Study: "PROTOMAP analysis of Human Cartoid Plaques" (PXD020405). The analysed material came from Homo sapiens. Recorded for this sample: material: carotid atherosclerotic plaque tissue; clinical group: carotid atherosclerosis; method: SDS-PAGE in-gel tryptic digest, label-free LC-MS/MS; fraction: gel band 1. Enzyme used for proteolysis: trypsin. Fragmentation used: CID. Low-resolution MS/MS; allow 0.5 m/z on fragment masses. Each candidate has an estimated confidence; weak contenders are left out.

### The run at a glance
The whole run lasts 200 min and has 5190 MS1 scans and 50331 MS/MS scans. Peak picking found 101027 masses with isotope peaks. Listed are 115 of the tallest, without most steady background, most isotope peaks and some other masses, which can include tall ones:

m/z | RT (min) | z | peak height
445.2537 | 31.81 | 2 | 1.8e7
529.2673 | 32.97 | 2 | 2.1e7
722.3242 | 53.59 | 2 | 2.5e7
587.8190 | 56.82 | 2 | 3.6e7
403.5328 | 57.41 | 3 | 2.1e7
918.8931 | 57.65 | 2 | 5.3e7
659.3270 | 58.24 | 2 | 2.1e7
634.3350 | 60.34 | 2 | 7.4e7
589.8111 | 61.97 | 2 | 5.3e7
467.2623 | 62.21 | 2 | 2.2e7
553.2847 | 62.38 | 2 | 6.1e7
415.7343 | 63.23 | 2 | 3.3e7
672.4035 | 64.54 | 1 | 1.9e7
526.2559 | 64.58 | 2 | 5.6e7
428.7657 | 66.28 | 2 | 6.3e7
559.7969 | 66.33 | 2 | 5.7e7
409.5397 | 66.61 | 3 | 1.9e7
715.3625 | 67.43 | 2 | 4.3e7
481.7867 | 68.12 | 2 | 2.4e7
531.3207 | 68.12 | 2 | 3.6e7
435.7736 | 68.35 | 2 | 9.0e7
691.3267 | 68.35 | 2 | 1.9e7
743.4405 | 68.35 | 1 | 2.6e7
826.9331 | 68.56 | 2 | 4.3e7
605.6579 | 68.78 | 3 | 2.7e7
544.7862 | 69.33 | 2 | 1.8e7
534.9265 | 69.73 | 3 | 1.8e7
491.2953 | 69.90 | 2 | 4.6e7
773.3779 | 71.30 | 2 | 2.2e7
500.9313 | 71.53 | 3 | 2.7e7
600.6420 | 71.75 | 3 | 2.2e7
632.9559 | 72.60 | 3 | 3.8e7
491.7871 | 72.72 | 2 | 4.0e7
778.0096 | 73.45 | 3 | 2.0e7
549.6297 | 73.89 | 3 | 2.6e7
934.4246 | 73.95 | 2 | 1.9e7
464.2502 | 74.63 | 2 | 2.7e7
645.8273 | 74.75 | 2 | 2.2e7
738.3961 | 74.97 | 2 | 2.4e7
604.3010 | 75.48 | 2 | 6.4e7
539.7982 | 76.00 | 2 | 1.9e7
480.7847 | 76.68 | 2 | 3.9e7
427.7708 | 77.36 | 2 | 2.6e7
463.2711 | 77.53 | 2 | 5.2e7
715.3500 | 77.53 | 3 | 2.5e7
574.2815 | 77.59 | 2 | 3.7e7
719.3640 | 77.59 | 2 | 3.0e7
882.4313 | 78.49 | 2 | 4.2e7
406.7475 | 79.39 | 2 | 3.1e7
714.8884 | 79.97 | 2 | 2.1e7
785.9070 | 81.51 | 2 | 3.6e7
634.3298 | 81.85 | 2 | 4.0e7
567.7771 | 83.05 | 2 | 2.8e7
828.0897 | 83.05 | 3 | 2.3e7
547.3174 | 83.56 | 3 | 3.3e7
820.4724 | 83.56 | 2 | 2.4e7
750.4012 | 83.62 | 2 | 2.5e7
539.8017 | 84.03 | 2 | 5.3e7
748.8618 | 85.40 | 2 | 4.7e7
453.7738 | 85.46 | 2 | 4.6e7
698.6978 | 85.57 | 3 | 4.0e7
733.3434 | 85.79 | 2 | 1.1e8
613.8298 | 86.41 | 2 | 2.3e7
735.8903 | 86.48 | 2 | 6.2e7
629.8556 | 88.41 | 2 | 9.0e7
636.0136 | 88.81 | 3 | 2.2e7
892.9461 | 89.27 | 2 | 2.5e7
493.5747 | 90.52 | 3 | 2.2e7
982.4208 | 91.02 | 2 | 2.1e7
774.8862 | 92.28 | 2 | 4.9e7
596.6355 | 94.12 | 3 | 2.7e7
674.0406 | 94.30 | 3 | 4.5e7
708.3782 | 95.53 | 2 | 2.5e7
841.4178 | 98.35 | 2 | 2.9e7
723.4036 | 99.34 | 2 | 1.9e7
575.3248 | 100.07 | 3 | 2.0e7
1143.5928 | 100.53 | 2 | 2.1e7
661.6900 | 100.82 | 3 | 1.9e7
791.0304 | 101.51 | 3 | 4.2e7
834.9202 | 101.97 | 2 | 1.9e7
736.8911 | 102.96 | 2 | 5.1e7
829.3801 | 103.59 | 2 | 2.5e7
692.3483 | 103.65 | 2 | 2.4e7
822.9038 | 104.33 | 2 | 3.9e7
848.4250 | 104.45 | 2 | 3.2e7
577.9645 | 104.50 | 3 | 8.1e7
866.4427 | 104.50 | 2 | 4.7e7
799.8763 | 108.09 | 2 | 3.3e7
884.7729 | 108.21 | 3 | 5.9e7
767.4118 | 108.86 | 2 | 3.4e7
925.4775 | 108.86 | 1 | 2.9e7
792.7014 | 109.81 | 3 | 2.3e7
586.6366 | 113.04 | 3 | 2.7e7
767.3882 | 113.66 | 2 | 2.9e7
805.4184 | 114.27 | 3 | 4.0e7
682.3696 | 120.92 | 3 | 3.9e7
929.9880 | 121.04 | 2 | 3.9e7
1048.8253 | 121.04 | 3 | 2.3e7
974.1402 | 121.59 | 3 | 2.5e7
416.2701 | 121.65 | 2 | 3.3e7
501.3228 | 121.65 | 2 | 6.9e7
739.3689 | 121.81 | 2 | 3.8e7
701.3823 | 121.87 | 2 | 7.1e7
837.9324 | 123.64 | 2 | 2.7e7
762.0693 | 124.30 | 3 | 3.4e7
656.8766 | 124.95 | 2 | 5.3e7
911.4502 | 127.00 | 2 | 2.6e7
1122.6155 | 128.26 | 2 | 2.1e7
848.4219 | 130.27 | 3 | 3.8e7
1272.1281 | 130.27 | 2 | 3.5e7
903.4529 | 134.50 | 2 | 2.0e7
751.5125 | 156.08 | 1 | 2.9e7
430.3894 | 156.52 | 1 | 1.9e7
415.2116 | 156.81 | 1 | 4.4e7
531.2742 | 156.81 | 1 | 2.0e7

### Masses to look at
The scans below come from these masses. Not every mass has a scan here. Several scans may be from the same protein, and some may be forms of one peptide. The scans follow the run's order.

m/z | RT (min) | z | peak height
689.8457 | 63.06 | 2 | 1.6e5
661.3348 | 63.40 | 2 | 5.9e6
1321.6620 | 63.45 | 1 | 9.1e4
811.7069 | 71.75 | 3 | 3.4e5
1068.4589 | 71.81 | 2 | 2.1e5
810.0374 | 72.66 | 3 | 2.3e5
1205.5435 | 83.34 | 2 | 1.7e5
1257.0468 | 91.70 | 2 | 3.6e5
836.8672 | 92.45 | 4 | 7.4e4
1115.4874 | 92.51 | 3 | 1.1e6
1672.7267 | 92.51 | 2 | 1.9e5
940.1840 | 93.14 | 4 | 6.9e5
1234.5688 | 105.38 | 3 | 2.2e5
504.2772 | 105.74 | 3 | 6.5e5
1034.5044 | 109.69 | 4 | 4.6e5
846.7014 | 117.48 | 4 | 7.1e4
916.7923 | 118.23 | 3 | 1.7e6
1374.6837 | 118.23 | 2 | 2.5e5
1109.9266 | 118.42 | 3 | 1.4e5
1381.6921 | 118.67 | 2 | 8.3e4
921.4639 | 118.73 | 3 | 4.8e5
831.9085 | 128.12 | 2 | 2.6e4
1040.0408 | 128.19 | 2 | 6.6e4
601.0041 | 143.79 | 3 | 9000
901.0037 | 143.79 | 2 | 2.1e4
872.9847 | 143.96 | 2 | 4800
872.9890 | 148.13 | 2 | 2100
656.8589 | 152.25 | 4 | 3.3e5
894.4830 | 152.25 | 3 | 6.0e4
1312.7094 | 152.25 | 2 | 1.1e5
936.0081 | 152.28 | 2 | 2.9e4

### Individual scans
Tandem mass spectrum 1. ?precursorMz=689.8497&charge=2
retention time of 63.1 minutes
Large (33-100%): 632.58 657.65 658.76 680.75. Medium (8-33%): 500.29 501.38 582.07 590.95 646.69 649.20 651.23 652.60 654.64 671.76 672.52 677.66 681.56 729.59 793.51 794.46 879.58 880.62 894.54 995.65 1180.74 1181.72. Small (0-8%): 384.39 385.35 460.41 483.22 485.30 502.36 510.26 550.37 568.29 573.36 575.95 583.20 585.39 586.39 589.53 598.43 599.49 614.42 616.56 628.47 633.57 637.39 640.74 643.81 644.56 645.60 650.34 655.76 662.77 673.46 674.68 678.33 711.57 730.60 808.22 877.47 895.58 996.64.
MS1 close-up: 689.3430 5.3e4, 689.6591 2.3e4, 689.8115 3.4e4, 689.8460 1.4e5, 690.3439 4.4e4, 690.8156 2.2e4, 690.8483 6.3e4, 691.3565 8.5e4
Sequence: VVGQTTPE[Carbamidomethyl]SFEK
Estimated probability: 0.55
Close rivals: VVGQTTPESFE[Carbamidomethyl]K (0.20)
The doubt is over which residue is modified.
Peak labels (best match): b4 = 384.39, b5 = 485.30, y4 = 510.26, b6-18 = 568.29, y10-18^2 = 582.07, b6 = 586.39, y10^2 = 590.95, p-18^2 = 680.75, y6 = 793.51, y6+i = 794.46, y7-17 = 877.47, y7 = 894.54, y7+i = 895.58, y8 = 995.65, y8+i = 996.64, y10 = 1180.74, y10+i = 1181.72

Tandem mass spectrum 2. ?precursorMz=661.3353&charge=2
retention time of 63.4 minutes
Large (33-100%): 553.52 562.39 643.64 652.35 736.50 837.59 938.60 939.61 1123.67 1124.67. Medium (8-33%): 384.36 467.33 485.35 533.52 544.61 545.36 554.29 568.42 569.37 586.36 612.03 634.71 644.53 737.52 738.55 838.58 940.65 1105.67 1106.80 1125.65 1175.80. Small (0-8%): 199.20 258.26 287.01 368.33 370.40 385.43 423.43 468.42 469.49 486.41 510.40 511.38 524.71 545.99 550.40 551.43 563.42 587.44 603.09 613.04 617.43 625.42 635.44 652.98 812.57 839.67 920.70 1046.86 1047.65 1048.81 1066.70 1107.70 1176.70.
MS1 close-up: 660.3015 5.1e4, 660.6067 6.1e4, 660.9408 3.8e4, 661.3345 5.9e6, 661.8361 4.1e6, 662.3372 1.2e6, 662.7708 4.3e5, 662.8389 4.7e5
Sequence: VVGQTTPESFEK
Estimated probability: 0.99
Peak labels: b2 = 199.20, y2-18 = 258.26, b4 = 384.36, b4+i = 385.43, y3 = 423.43, b5-18 = 467.33, b5 = 485.35, b5+i = 486.41, y4 = 510.40, y10-18^2 = 553.52, y10^2 = 562.39, b6-18 = 568.42, b6 = 586.36, b6+i = 587.44, y11^2 = 612.03, p-18^2 = 652.35, y6 = 736.50, y6+i = 737.52, b8 = 812.57, y7 = 837.59, y7+i = 838.58, y8-18 = 920.70, y8 = 938.60, y8+i = 939.61, y9 = 1066.70, y10-18 = 1105.67, y10 = 1123.67, y10+i = 1124.67, b11 = 1175.80, b11+i = 1176.70

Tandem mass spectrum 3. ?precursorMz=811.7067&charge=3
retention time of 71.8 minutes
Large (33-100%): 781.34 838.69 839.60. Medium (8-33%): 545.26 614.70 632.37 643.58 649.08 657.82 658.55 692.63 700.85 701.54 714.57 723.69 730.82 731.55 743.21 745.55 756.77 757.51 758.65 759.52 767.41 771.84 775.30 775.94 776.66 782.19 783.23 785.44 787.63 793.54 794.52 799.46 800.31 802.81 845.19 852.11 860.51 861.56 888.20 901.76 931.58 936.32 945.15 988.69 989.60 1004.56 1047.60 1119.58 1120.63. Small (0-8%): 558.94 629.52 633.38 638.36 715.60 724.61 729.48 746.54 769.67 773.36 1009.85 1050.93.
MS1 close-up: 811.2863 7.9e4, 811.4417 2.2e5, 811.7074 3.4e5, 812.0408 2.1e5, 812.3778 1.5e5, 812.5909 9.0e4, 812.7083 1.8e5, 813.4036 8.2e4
Sequence: LKETC[Carbamidomethyl]VSGEDPTQGADLSPDE[Carbamidomethyl]K
Estimated probability: 0.55
Close rivals: LKETC[Carbamidomethyl]VSGEDPTQGADLSPD[Carbamidomethyl]EK (0.20)
The doubt is over which residue is modified.
Peak labels (best match): y4 = 545.26, y10^2 = 558.94, y5 or b5 = 632.37, y12^2 = 657.82, b13^2 = 723.69, b6 = 731.55, y6 = 745.55, y6+i = 746.54, b15^2 = 787.63, b16^2 = 845.19, y16^2 = 852.11, y7 = 860.51, y7+i = 861.56, y17^2 or b17^2 = 901.76, y8 = 931.58, b18^2 = 945.15, y9 = 988.69, y9+i = 989.60, b9 = 1004.56, b20^2 = 1050.93, b10 = 1119.58, b10+i = 1120.63

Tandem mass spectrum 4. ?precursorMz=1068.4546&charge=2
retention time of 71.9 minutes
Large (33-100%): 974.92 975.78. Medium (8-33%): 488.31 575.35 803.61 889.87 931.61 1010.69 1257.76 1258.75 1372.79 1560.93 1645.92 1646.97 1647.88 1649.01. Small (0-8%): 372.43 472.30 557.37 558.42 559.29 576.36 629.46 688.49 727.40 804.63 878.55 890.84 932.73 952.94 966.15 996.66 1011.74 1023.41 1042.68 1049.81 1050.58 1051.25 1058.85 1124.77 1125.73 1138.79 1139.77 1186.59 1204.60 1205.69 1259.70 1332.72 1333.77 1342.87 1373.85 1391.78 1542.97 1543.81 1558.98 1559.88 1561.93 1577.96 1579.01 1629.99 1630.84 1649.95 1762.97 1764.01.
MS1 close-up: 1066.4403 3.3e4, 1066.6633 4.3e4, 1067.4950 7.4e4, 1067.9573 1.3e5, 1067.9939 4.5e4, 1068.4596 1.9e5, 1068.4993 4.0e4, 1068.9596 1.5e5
Sequence: ETC[Carbamidomethyl]VSGEDPTQGADLSPDEK as its M+1 isotope
Estimated probability: 0.90
Peak labels: b4-18 = 472.30, y4 = 488.31, y5-18 = 557.37, b5-18 = 559.29, y5 = 575.35, y5+i = 576.36, y12^2 = 629.46, y6 = 688.49, y7 = 803.61, y7+i = 804.63, b8 = 878.55, y9 = 931.61, y9+i = 932.73, y10-17 = 1042.68, b11-18 = 1186.59, b11 = 1204.60, b11+i = 1205.69, y12 = 1257.76, y12+i = 1258.75, b13 = 1332.72, b13+i = 1333.77, y13 = 1372.79, y13+i = 1373.85, b15-18 = 1542.97, y15 = 1558.98, y15+i = 1559.88, b15 = 1560.93, b15+i = 1561.93, b16-18 = 1629.99, y16 = 1645.92, y16+i = 1646.97, b16 = 1647.88

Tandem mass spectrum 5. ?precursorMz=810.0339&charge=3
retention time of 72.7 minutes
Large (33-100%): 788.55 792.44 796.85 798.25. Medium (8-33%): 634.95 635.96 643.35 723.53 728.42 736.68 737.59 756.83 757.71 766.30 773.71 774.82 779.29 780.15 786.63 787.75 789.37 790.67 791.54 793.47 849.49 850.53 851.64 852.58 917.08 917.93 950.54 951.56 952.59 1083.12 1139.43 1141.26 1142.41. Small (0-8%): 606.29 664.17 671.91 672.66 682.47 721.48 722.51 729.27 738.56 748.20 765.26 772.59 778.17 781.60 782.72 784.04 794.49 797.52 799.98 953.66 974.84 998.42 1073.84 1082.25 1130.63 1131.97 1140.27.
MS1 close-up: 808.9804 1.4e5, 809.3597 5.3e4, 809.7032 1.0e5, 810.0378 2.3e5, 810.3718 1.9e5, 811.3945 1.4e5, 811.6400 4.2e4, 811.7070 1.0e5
Sequence: KIAELEEEQSQGSTTNSDWM[Oxidation]K as its M+1 isotope
Estimated probability: 0.15
Close rivals: KIAELEEEQSQ[Deamidated]GSTTNSDWM[Oxidation]K (0.10); KIAELEEEQ[Deamidated]SQGSTTNSDWM[Oxidation]K (0.10)
Peak labels (best match): b11^2 = 643.35, b12^2 = 671.91, y5 = 682.47, y6-17 = 779.29, b17^2 = 917.08, y8 = 998.42, b20^2 or y20-18^2 = 1141.26, y10 = 1142.41

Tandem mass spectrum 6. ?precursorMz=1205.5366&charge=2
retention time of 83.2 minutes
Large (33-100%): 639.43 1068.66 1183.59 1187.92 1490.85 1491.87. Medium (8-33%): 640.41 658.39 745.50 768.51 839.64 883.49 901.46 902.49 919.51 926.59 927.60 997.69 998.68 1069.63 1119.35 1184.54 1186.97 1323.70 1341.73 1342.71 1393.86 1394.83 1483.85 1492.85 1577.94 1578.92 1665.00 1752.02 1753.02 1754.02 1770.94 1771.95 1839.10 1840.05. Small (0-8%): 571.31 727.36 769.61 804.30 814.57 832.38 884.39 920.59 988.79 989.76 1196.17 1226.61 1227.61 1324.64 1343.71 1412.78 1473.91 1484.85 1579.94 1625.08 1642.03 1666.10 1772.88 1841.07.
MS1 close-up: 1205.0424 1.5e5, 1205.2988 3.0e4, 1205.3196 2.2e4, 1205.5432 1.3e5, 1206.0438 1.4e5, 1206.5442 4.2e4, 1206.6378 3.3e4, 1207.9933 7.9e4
Sequence: TATC[Carbamidomethyl]HSSSSPPIDAASAEPYGFR as its M+1 isotope
Estimated probability: 0.85
Peak labels: b5 = 571.31, y5 = 639.43, b6 = 658.39, b7-18 = 727.36, b7 = 745.50, y6 = 768.51, y6+i = 769.61, b8-18 = 814.57, b8 = 832.38, y7 = 839.64, b9-18 = 901.46, b9-18+i = 902.49, b9 = 919.51, b9+i = 920.59, y8 = 926.59, y8+i = 927.60, y19^2 = 988.79, y9 = 997.69, b10-18 = 998.68, y10 = 1068.66, y10+i = 1069.63, y21^2 = 1119.35, y11 = 1183.59, y11+i = 1184.54, p-18^2 = 1196.17, b12 = 1226.61, b12+i = 1227.61, b13-18 = 1323.70, b13-18+i = 1324.64, b13 = 1341.73, b13+i = 1342.71, y13 = 1393.86, y13+i = 1394.83, b14 = 1412.78, y14-17 = 1473.91, b15 = 1483.85, b15+i = 1484.85, y14 = 1490.85, y14+i = 1491.87, y15 = 1577.94, y15+i = 1578.92, b17 = 1642.03, y16 = 1665.00, y16+i = 1666.10, y17 = 1752.02, b18 = 1770.94, b18+i = 1771.95, y18 = 1839.10, y18+i = 1840.05

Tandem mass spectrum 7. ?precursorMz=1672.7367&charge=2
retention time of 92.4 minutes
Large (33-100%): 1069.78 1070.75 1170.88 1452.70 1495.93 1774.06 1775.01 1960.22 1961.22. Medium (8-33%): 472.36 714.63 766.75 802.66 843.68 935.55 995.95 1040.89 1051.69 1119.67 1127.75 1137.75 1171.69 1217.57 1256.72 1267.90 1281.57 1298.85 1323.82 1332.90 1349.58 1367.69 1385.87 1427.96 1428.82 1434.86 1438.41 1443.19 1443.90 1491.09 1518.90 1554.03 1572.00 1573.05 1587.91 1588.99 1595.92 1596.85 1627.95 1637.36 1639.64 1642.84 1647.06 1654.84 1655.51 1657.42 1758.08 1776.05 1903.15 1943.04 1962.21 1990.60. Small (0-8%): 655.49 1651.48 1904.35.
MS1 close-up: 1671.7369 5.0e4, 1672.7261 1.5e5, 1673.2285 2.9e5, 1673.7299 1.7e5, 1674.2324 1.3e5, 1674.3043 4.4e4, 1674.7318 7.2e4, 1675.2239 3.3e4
Sequence: GPAESPDEGITTTEGEGEC[Carbamidomethyl]EQTPEELEPVEK
Estimated probability: 0.98
Peak labels: y4 = 472.36, y6 = 714.63, y7 = 843.68, b10-18 = 935.55, y9 = 1069.78, y9+i = 1070.75, a12 = 1127.75, b12-18 = 1137.75, y10 = 1170.88, y10+i = 1171.69, b13 = 1256.72, y11 = 1298.85, b14-18 = 1367.69, b14 = 1385.87, y12 = 1427.96, y27^2 = 1495.93, b16-18 = 1554.03, b16 = 1572.00, b16+i = 1573.05, y13 = 1587.91, y13+i = 1588.99, y29^2 = 1595.92, b18 = 1758.08, y15 = 1774.06, y15+i = 1775.01, y16 = 1903.15, y16+i = 1904.35, y17-17 = 1943.04, y17 = 1960.22, y17+i = 1961.22

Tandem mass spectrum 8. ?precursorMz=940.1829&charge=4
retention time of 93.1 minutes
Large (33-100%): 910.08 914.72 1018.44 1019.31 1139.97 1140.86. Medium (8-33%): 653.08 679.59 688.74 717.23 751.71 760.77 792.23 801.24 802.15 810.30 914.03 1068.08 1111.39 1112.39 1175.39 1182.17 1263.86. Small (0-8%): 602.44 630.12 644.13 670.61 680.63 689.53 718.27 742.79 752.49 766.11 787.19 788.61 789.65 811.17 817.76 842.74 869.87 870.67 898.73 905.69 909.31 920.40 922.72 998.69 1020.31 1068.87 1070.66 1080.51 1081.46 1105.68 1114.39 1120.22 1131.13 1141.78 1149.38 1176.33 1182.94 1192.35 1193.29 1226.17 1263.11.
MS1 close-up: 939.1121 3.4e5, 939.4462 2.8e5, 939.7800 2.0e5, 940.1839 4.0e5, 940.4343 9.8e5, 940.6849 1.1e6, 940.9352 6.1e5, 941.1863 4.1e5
Sequence: no confident match

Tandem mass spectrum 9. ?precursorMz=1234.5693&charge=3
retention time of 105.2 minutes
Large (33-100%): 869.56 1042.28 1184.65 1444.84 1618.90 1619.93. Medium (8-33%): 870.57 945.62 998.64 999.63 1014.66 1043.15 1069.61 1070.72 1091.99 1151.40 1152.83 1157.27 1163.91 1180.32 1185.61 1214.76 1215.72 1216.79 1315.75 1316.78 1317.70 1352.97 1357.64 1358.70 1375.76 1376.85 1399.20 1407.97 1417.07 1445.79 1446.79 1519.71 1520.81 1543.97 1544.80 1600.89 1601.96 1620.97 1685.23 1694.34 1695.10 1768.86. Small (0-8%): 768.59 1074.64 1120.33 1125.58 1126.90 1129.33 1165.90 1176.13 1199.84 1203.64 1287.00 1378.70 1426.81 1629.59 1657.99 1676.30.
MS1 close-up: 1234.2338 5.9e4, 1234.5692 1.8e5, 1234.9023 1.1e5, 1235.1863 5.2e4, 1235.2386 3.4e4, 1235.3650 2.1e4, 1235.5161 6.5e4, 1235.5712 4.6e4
Sequence: TEEQKTEVEETAGSVPAEELVEMDAEPQEAEPAK as its M+1 isotope
Estimated probability: 0.50
Peak labels: y8 = 869.56, y8+i = 870.57, b8 = 945.62, y9 = 998.64, y9+i = 999.63, y19^2 = 1042.28, y10 = 1069.61, y10+i = 1070.72, b9 = 1074.64, y20^2 = 1091.99, b21-18^2 = 1120.33, b21^2 = 1129.33, y22^2 = 1163.91, y11 = 1184.65, y11+i = 1185.61, b10 = 1203.64, y12 = 1315.75, b12-17 = 1358.70, b12 = 1375.76, b12+i = 1376.85, y26^2 = 1378.70, b26-18^2 = 1407.97, b26^2 = 1417.07, y13-18 = 1426.81, y13 = 1444.84, y13+i = 1445.79, b14 = 1519.71, b14+i = 1520.81, b15-18 = 1600.89, b15-18+i = 1601.96, b15 = 1618.90, b15+i = 1619.93, b30^2 = 1629.59

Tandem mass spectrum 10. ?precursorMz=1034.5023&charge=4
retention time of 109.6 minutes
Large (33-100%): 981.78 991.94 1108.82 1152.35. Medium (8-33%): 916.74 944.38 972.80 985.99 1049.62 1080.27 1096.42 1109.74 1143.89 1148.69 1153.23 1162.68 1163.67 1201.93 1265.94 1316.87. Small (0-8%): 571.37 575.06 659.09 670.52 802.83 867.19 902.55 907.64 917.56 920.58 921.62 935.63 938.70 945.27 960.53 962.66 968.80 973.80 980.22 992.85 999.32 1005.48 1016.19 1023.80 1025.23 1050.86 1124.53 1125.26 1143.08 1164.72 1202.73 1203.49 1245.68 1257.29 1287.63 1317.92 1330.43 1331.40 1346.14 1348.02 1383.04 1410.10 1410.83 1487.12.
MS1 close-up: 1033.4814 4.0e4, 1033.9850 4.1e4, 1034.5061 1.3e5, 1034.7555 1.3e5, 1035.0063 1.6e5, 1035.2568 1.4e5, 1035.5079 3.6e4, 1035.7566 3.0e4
Sequence: LSAEYEKVELPSEEQVSGSQ[Deamidated]GPSEEKPAPLATEVFDEK
Estimated probability: 0.35
Close rivals: LSAEYEKVELPSEEQ[Deamidated]VSGSQGPSEEKPAPLATEVFDEK (0.30); LSAEYEKVELPSEEQVSGSQGPSEEKPAPLATEVFDEK as its M+1 isotope (0.05)
Peak labels (best match): b8-18 = 902.55, b16^2 = 916.74, b8 = 920.58, y17^2 = 944.38, y18^2 or b27^3 = 972.80, y28-18^3 = 985.99, y28^3 = 991.94, b9 = 1049.62, b20^2 = 1096.42, y21^2 = 1108.82, b21^2 = 1125.26, y22-18^2 = 1143.89, y10 = 1148.69, y22^2 = 1152.35, b10 = 1162.68, b10+i = 1163.67, y23^2 = 1201.93, y24^2 = 1265.94, y12 = 1316.87, y12+i = 1317.92

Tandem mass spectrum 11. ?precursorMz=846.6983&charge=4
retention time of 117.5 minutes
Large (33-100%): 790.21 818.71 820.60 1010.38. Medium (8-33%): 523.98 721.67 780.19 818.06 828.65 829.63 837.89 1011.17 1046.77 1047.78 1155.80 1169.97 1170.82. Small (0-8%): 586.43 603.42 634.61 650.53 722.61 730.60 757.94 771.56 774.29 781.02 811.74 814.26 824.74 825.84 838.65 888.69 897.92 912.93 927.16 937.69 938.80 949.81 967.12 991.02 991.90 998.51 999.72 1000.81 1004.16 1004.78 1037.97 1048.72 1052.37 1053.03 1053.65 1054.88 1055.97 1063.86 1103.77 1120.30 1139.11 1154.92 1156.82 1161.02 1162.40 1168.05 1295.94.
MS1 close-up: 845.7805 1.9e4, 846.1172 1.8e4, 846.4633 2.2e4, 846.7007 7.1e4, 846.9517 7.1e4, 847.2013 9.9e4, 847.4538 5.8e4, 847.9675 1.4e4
Sequence: unassigned

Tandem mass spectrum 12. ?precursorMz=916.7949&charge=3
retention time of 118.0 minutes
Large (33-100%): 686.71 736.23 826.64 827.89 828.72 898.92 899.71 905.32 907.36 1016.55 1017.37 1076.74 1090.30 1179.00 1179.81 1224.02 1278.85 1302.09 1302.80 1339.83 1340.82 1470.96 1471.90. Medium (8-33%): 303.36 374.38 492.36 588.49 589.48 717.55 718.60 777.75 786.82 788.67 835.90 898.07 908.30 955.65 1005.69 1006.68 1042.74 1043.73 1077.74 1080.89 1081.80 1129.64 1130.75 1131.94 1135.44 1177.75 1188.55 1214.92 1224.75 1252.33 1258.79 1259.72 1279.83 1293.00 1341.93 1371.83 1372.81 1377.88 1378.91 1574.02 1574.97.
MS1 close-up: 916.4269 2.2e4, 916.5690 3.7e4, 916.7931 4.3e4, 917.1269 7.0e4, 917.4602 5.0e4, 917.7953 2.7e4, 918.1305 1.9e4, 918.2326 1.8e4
Sequence: APQVTESIESSELVTTC[Carbamidomethyl]QAETLAGVK
Estimated probability: 0.99
Peak labels: y3 = 303.36, y4 = 374.38, y6 = 588.49, b13^2 = 686.71, y7 = 717.55, y7+i = 718.60, b14^2 = 736.23, b15-18^2 = 777.75, b15^2 = 786.82, y8 = 788.67, b8 = 826.64, b9 = 955.65, b19^2 = 1016.55, b10 = 1042.74, b10+i = 1043.73, y10 = 1076.74, y10+i = 1077.74, b11 = 1129.64, b11+i = 1130.75, b21^2 = 1131.94, y11 = 1177.75, b22^2 = 1188.55, b23-18^2 = 1214.92, b23^2 = 1224.02, b24^2 = 1252.33, b12 = 1258.79, b12+i = 1259.72, y12 = 1278.85, y12+i = 1279.83, b25-18^2 = 1293.00, b25^2 = 1302.09, b13 = 1371.83, b13+i = 1372.81, y13 = 1377.88, y13+i = 1378.91, b14 = 1470.96, b14+i = 1471.90

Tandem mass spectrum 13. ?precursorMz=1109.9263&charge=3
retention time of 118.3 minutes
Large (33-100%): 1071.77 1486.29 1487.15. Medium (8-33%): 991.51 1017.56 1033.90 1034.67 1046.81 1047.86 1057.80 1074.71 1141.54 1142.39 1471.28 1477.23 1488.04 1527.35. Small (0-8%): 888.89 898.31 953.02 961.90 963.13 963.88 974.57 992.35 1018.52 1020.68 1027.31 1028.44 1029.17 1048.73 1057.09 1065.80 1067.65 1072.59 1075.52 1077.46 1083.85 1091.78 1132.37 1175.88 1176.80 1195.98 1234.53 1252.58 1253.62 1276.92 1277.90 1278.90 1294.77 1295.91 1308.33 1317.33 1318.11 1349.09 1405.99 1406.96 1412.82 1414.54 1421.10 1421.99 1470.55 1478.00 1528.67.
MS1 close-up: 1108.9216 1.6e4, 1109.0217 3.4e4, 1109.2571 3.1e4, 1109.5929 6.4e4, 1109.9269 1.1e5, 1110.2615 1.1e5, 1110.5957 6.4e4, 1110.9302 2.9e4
Sequence: unidentified

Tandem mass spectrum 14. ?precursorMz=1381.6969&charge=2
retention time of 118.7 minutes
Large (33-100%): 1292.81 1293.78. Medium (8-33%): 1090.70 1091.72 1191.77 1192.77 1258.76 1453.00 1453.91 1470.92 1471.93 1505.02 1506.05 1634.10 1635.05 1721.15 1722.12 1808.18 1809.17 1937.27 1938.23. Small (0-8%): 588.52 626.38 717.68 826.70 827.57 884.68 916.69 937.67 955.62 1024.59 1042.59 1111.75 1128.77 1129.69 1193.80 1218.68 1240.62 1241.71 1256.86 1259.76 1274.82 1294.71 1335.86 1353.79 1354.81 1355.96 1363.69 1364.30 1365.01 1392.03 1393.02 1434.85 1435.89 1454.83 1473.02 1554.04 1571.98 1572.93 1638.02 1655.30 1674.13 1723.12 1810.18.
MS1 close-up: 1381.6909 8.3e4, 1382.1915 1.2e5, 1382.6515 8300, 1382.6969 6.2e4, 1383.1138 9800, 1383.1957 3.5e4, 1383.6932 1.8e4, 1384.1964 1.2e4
Compared with scan 12, the neutral mass is about 14.02 Da heavier. The peaks in common include scan 12's b8, b9, b10, b11, b12, b14, y6 and y7. Shifted by that mass: scan 12's y10 to 1090.70, y11 to 1191.77, y12 to 1292.81, y13 to 1392.03.
Sequence: APQVTESIESSELVTTC[Propionamide]QAETLAGVK
Estimated probability: 0.90
Peak labels: y6 = 588.52, b6 = 626.38, y7 = 717.68, b8 = 826.70, y9 = 916.69, b9-18 = 937.67, b9 = 955.62, b10-18 = 1024.59, b10 = 1042.59, y10 = 1090.70, y10+i = 1091.72, b11-18 = 1111.75, b11 = 1129.69, y11 = 1191.77, y11+i = 1192.77, b12-18 = 1240.62, b12-17 = 1241.71, b12 = 1258.76, b12+i = 1259.76, y12-18 = 1274.82, y12 = 1292.81, y12+i = 1293.78, b13-18 = 1353.79, y13 = 1392.03, y13+i = 1393.02, b14-18 = 1453.00, b14 = 1470.92, b14+i = 1471.93, y14 = 1505.02, y14+i = 1506.05, b15-18 = 1554.04, b15 = 1571.98, b15+i = 1572.93, y15 = 1634.10, y16 = 1721.15, y16+i = 1722.12, y17 = 1808.18, y17+i = 1809.17, y18 = 1937.27, y18+i = 1938.23

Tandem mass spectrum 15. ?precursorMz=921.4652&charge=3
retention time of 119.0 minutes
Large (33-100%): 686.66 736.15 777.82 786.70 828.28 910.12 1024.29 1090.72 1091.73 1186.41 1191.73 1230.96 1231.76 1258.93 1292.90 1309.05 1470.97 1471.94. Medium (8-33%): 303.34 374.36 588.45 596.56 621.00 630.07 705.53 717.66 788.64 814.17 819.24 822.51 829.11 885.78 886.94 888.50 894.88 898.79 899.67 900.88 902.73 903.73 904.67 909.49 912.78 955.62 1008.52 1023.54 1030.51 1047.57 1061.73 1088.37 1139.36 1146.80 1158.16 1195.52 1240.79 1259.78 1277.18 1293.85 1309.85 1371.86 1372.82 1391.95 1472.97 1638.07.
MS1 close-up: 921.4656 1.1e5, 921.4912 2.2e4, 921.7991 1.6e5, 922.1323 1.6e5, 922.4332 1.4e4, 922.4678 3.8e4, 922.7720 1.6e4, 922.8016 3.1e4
Sequence: APQVTESIESSELVTTC[Propionamide]QAETLAGVK
Estimated probability: 0.40
Peak labels: y3 = 303.34, y4 = 374.36, y6 = 588.45, y11^2 = 596.56, b12^2 = 630.07, b13^2 = 686.66, y7 = 717.66, b14^2 = 736.15, b15-18^2 = 777.82, b15^2 = 786.70, y8 = 788.64, b16-18^2 = 828.28, y9-17 = 899.67, b9 = 955.62, b19^2 = 1023.54, b20^2 = 1088.37, y10 = 1090.72, y10+i = 1091.73, b22-18^2 = 1186.41, y11 = 1191.73, b22^2 = 1195.52, b23^2 = 1230.96, b12-18 = 1240.79, b12 or b24^2 = 1258.93, y12 = 1292.90, y12+i = 1293.85, b25^2 = 1309.05, b13 = 1371.86, b13+i = 1372.82, y13 = 1391.95, b14 = 1470.97, b14+i = 1471.94

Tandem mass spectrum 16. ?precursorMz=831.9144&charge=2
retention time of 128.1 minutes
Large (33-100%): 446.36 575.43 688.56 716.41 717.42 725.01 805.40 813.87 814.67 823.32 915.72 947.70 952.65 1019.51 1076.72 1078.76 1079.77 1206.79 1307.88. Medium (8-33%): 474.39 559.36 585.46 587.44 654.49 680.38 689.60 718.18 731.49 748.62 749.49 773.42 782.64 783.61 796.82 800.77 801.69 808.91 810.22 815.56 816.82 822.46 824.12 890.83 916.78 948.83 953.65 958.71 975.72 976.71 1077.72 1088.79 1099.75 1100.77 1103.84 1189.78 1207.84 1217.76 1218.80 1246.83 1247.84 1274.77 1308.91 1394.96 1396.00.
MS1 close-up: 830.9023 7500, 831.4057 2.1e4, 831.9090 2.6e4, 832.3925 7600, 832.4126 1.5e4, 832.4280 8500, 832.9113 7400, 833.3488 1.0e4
Sequence: PGNSTQYNILEGLEK
Estimated probability: 0.90
Peak labels: y4 = 446.36, y5 = 575.43, b6 = 585.46, y11^2 = 654.49, y6 = 688.56, y6+i = 689.60, b7-17 = 731.49, b7 = 748.62, y7 = 801.69, p-18^2 = 823.32, y8 = 915.72, y8+i = 916.78, b9 = 975.72, b9+i = 976.71, y9 = 1078.76, y9+i = 1079.77, b10 = 1088.79, y10-17 or a11 = 1189.78, y10 = 1206.79, y10+i = 1207.84, b11 = 1217.76, b11+i = 1218.80, b12 = 1274.77, y11 = 1307.88, y11+i = 1308.91, y12 = 1394.96, y12+i = 1396.00

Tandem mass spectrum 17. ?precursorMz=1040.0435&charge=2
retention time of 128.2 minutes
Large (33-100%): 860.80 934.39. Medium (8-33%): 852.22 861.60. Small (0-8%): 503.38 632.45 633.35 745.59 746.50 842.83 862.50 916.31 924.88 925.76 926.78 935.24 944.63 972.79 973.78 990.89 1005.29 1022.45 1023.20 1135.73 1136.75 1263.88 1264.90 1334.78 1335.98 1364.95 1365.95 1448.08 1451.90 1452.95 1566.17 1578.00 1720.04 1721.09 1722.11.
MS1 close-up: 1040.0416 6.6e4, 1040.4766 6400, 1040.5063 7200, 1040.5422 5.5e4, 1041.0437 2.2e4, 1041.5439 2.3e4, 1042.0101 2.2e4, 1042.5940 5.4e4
Sequence: VLFPGNSTQYNILEGLE[Carbamidomethyl]K
Estimated probability: 0.60
Close rivals: VLFPGNSTQYNILE[Carbamidomethyl]GLEK (0.10)
The doubt is over which residue is modified.
Peak labels (best match): y4 = 503.38, y5 = 632.45, y5+i = 633.35, y6 = 745.59, y6+i = 746.50, y15^2 = 860.80, y16^2 = 934.39, b9 = 944.63, y8 = 972.79, y8+i = 973.78, y9 = 1135.73, y9+i = 1136.75, y11 = 1364.95, y11+i = 1365.95, y12 = 1451.90, y15 = 1720.04, y15+i = 1721.09

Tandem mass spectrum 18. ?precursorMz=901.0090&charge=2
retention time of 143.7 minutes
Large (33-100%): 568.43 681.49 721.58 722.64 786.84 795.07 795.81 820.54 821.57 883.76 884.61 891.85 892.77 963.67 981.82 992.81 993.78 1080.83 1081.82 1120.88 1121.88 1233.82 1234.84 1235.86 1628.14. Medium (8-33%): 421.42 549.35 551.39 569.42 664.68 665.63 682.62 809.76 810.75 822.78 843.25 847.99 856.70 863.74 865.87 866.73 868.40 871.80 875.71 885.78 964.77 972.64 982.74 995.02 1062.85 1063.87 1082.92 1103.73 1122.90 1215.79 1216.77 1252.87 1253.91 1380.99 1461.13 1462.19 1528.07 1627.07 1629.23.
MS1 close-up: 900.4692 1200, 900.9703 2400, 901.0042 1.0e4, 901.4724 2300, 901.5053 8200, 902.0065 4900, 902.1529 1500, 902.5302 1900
Sequence: LVQNIIQTAVD[Carbamidomethyl]QFVR
Estimated probability: 0.90
Peak labels: y3 = 421.42, y4 = 549.35, b5-17 = 551.39, b5 = 568.43, b6-17 = 664.68, b6 = 681.49, y5 = 721.58, y5+i = 722.64, y13^2 = 795.07, b7 = 809.76, b7+i = 810.75, y6 = 820.54, y6+i = 821.57, y7 = 891.85, b9-18 = 963.67, b9 = 981.82, b9+i = 982.74, y8 = 992.81, y8+i = 993.78, b10-18 = 1062.85, b10 = 1080.83, b10+i = 1081.82, y9-17 = 1103.73, y9 = 1120.88, y10-18 = 1215.79, y10-17 = 1216.77, y10 = 1233.82, y10+i = 1234.84, b11 = 1252.87, b12 = 1380.99, y12 = 1461.13, y12+i = 1462.19, b13 = 1528.07, b14 = 1627.07

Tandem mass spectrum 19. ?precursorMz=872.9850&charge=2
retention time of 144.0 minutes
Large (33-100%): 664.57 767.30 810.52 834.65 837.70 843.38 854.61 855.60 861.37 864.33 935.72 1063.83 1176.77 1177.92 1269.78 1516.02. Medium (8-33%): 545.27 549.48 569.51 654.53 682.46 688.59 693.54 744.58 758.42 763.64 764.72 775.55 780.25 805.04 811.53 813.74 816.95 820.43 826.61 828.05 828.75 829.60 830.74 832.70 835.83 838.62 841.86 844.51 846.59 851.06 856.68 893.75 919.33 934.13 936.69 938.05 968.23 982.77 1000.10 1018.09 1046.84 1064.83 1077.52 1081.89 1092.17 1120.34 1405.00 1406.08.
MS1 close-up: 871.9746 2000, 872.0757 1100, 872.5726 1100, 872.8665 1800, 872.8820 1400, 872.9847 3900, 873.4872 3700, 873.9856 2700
Against scan 18, the neutral mass is about 56.05 Da lighter. The peaks in common include that scan's y4. Shifted by that mass, divided by the ion's charge: scan 18's y12 to 1405.00, y13^2 to 767.30.
Sequence: LVQN[Deamidated]IIQTAVDQFVR
Estimated probability: 0.85
Close rivals: LVQ[Deamidated]NIIQTAVDQFVR (0.15)
The doubt is over which residue is modified.
Peak labels (best match): y4 = 549.48, b5 = 569.51, a6 = 654.53, y5 = 664.57, b6 = 682.46, y6 = 763.64, y6+i = 764.72, y13^2 = 767.30, b7 = 810.52, b7+i = 811.53, y7 = 834.65, y7+i = 835.83, p-18^2 = 864.33, b8-18 = 893.75, y8 = 935.72, y8+i = 936.69, b9 = 982.77, y9 = 1063.83, b10 = 1081.89, y10 = 1176.77, y10+i = 1177.92, y12 = 1405.00

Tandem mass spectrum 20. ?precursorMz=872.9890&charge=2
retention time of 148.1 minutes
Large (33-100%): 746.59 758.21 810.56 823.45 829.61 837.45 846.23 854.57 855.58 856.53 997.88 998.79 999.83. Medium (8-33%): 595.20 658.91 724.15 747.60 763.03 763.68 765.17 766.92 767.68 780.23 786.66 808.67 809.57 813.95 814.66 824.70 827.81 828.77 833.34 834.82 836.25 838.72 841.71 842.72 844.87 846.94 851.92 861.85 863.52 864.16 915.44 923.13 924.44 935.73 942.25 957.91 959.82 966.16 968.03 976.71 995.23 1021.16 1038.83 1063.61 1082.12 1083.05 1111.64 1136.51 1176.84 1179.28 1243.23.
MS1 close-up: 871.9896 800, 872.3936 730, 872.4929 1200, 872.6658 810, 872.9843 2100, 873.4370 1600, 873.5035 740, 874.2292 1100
Sequence: unidentified

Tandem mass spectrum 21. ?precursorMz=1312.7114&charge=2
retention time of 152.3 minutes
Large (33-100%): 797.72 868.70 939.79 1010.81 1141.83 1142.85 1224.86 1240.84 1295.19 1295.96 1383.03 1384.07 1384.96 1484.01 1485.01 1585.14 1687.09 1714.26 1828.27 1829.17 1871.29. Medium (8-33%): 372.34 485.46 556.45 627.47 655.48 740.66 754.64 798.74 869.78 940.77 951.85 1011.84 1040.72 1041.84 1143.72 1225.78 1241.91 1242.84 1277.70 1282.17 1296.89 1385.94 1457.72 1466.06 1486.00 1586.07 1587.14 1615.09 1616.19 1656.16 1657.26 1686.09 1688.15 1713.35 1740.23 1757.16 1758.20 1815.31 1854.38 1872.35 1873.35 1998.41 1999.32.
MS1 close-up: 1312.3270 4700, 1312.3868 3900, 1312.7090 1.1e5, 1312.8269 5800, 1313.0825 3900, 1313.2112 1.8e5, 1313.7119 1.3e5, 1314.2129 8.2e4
Sequence: AAEAVAAAVGTGATTAAVMAAAGIAAIGPAK
Estimated probability: 0.99
Peak labels: y4 = 372.34, y5 or a6 = 485.46, y6 or a7 = 556.45, y7 = 627.47, b8 = 655.48, y8 = 740.66, b9 = 754.64, y9 = 797.72, y9+i = 798.74, y10 = 868.70, y10+i = 869.78, y11 = 939.79, y11+i = 940.77, b12-18 = 951.85, y12 = 1010.81, y12+i = 1011.84, b13 = 1040.72, b13+i = 1041.84, y13 or b14 = 1141.83, b15-18 = 1224.86, b15-18+i = 1225.78, y14 = 1240.84, y16 = 1383.03, y16+i = 1384.07, y17-18 or b18-18 = 1466.06, y17 = 1484.01, y17+i = 1485.01, y18 = 1585.14, y18+i = 1586.07, b19 = 1615.09, b19+i = 1616.19, y19 = 1656.16, y19+i = 1657.26, b20 = 1686.09, b20+i = 1687.09, y20 = 1713.35, y20+i = 1714.26, b21 = 1757.16, b21+i = 1758.20, b22 = 1828.27, b22+i = 1829.17, y22 = 1871.29, y22+i = 1872.35

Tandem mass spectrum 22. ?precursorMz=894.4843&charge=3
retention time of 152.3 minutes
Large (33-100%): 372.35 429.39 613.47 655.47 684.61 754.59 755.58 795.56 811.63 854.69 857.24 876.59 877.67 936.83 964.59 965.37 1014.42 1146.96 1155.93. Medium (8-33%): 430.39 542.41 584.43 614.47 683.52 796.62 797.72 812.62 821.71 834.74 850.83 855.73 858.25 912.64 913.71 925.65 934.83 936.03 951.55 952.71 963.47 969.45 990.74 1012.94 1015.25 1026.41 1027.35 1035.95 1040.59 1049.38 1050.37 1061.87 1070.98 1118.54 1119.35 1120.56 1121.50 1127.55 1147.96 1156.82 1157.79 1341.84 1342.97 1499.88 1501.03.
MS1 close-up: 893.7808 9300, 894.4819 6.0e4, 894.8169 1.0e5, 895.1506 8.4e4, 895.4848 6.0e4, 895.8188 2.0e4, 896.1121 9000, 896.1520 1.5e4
Sequence: unassigned

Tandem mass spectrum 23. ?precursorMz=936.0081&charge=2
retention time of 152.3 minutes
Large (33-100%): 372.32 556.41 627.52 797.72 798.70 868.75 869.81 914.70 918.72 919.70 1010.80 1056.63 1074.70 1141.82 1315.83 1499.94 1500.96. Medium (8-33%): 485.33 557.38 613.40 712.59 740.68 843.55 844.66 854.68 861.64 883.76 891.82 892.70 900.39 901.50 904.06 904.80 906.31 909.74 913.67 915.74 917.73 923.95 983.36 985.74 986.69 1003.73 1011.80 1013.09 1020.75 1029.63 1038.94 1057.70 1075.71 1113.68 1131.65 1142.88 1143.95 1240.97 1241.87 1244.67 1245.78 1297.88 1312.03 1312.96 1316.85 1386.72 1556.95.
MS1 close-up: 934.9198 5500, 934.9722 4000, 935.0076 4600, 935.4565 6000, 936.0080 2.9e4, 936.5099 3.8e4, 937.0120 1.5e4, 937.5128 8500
Against scan 21, the neutral mass is about 753.41 Da lighter. The peaks in common include that scan's y4, y7, y8, y9, y10, y12 and y14. Shifted by that mass: that scan's b19 to 861.64 (b10 here), b21 to 1003.73 (b12 here), b22 to 1074.70 (b13 here).
Sequence: GTGATTAAVMAAAGIAAIGPAK
Estimated probability: 0.99
Peak labels: y4 = 372.32, y5 = 485.33, y6 = 556.41, y6+i = 557.38, b8-18 = 613.40, y7 = 627.52, b9-18 = 712.59, y8 = 740.68, y9 = 797.72, y9+i = 798.70, b10-18 = 843.55, b10 = 861.64, y10 = 868.75, y10+i = 869.81, b11-18 = 914.70, b11-18+i = 915.74, b12-18 = 985.74, b12-18+i = 986.69, b12 = 1003.73, y12 = 1010.80, y12+i = 1011.80, b13-18 = 1056.63, b13-18+i = 1057.70, b13 = 1074.70, b13+i = 1075.71, b14-18 = 1113.68, b14 = 1131.65, y13 = 1141.82, y13+i = 1142.88, y14 = 1240.97, y14+i = 1241.87, b15 = 1244.67, b15+i = 1245.78, b16-18 = 1297.88, y15 = 1312.03, y15+i = 1312.96, b16 = 1315.83, b16+i = 1316.85, b17 = 1386.72, b18 = 1499.94, b18+i = 1500.96, b19 = 1556.95

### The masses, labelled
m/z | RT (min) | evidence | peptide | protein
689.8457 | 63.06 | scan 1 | VVGQTTPE[Carbamidomethyl]SFEK (uncertain) | AKAP12, if the peptide is right
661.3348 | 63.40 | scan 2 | VVGQTTPESFEK | AKAP12
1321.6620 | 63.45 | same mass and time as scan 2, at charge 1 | VVGQTTPESFEK | AKAP12
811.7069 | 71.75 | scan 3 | LKETC[Carbamidomethyl]VSGEDPTQGADLSPDE[Carbamidomethyl]K (uncertain) | AKAP12, if the peptide is right
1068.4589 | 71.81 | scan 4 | ETC[Carbamidomethyl]VSGEDPTQGADLSPDEK as its M+1 isotope | AKAP12
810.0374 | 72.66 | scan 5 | KIAELEEEQSQGSTTNSDWM[Oxidation]K as its M+1 isotope (only a guess) | MAP1B, if the peptide is right
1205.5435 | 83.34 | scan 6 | TATC[Carbamidomethyl]HSSSSPPIDAASAEPYGFR as its M+1 isotope | MAP1B
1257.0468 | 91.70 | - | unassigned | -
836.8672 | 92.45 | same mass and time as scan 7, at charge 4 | GPAESPDEGITTTEGEGEC[Carbamidomethyl]EQTPEELEPVEK | MAP1B
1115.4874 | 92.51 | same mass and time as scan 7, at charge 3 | GPAESPDEGITTTEGEGEC[Carbamidomethyl]EQTPEELEPVEK | MAP1B
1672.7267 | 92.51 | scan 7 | GPAESPDEGITTTEGEGEC[Carbamidomethyl]EQTPEELEPVEK | MAP1B
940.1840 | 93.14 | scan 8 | unassigned | -
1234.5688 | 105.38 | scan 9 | TEEQKTEVEETAGSVPAEELVEMDAEPQEAEPAK as its M+1 isotope (only a guess) | AKAP12, if the peptide is right
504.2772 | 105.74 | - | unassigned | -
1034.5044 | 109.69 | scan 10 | LSAEYEKVELPSEEQVSGSQ[Deamidated]GPSEEKPAPLATEVFDEK (only a guess) | AKAP12, if the peptide is right
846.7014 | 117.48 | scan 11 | unassigned | -
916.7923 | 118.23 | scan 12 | APQVTESIESSELVTTC[Carbamidomethyl]QAETLAGVK | AKAP12
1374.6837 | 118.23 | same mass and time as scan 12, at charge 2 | APQVTESIESSELVTTC[Carbamidomethyl]QAETLAGVK | AKAP12
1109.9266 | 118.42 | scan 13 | unassigned | -
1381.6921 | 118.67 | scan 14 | APQVTESIESSELVTTC[Propionamide]QAETLAGVK | AKAP12
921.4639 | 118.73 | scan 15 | APQVTESIESSELVTTC[Propionamide]QAETLAGVK (only a guess) | AKAP12, if the peptide is right
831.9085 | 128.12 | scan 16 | PGNSTQYNILEGLEK | MAP1B
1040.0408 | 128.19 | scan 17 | VLFPGNSTQYNILEGLE[Carbamidomethyl]K (uncertain) | MAP1B, if the peptide is right
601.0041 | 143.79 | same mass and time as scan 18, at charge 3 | LVQNIIQTAVD[Carbamidomethyl]QFVR | AKAP12
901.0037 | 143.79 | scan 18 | LVQNIIQTAVD[Carbamidomethyl]QFVR | AKAP12
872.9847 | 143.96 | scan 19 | LVQN[Deamidated]IIQTAVDQFVR (site uncertain) | AKAP12
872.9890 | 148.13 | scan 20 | unassigned | -
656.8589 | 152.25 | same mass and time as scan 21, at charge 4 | AAEAVAAAVGTGATTAAVMAAAGIAAIGPAK | MAP1B
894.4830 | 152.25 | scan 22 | unassigned | -
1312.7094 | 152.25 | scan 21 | AAEAVAAAVGTGATTAAVMAAAGIAAIGPAK | MAP1B
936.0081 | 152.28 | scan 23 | GTGATTAAVMAAAGIAAIGPAK | MAP1B

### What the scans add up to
- Scans 2, 4, 12, 14, 18 and 19: 4 peptides of A-kinase anchor protein 12 (AKAP12, Q02952). These scans cover residues 468-487, 1111-1148 and 1549-1563 of its 1782 residues. Scans 1, 3, 9, 10 and 15 may belong here too.
- Scans 6, 7, 16, 21 and 23: 5 peptides of Microtubule-associated protein 1B (MAP1B, P46821). These scans cover residues 490-504, 791-821, 887-917 and 1811-1833 of its 2468 residues. Scans 5 and 17 may belong here too.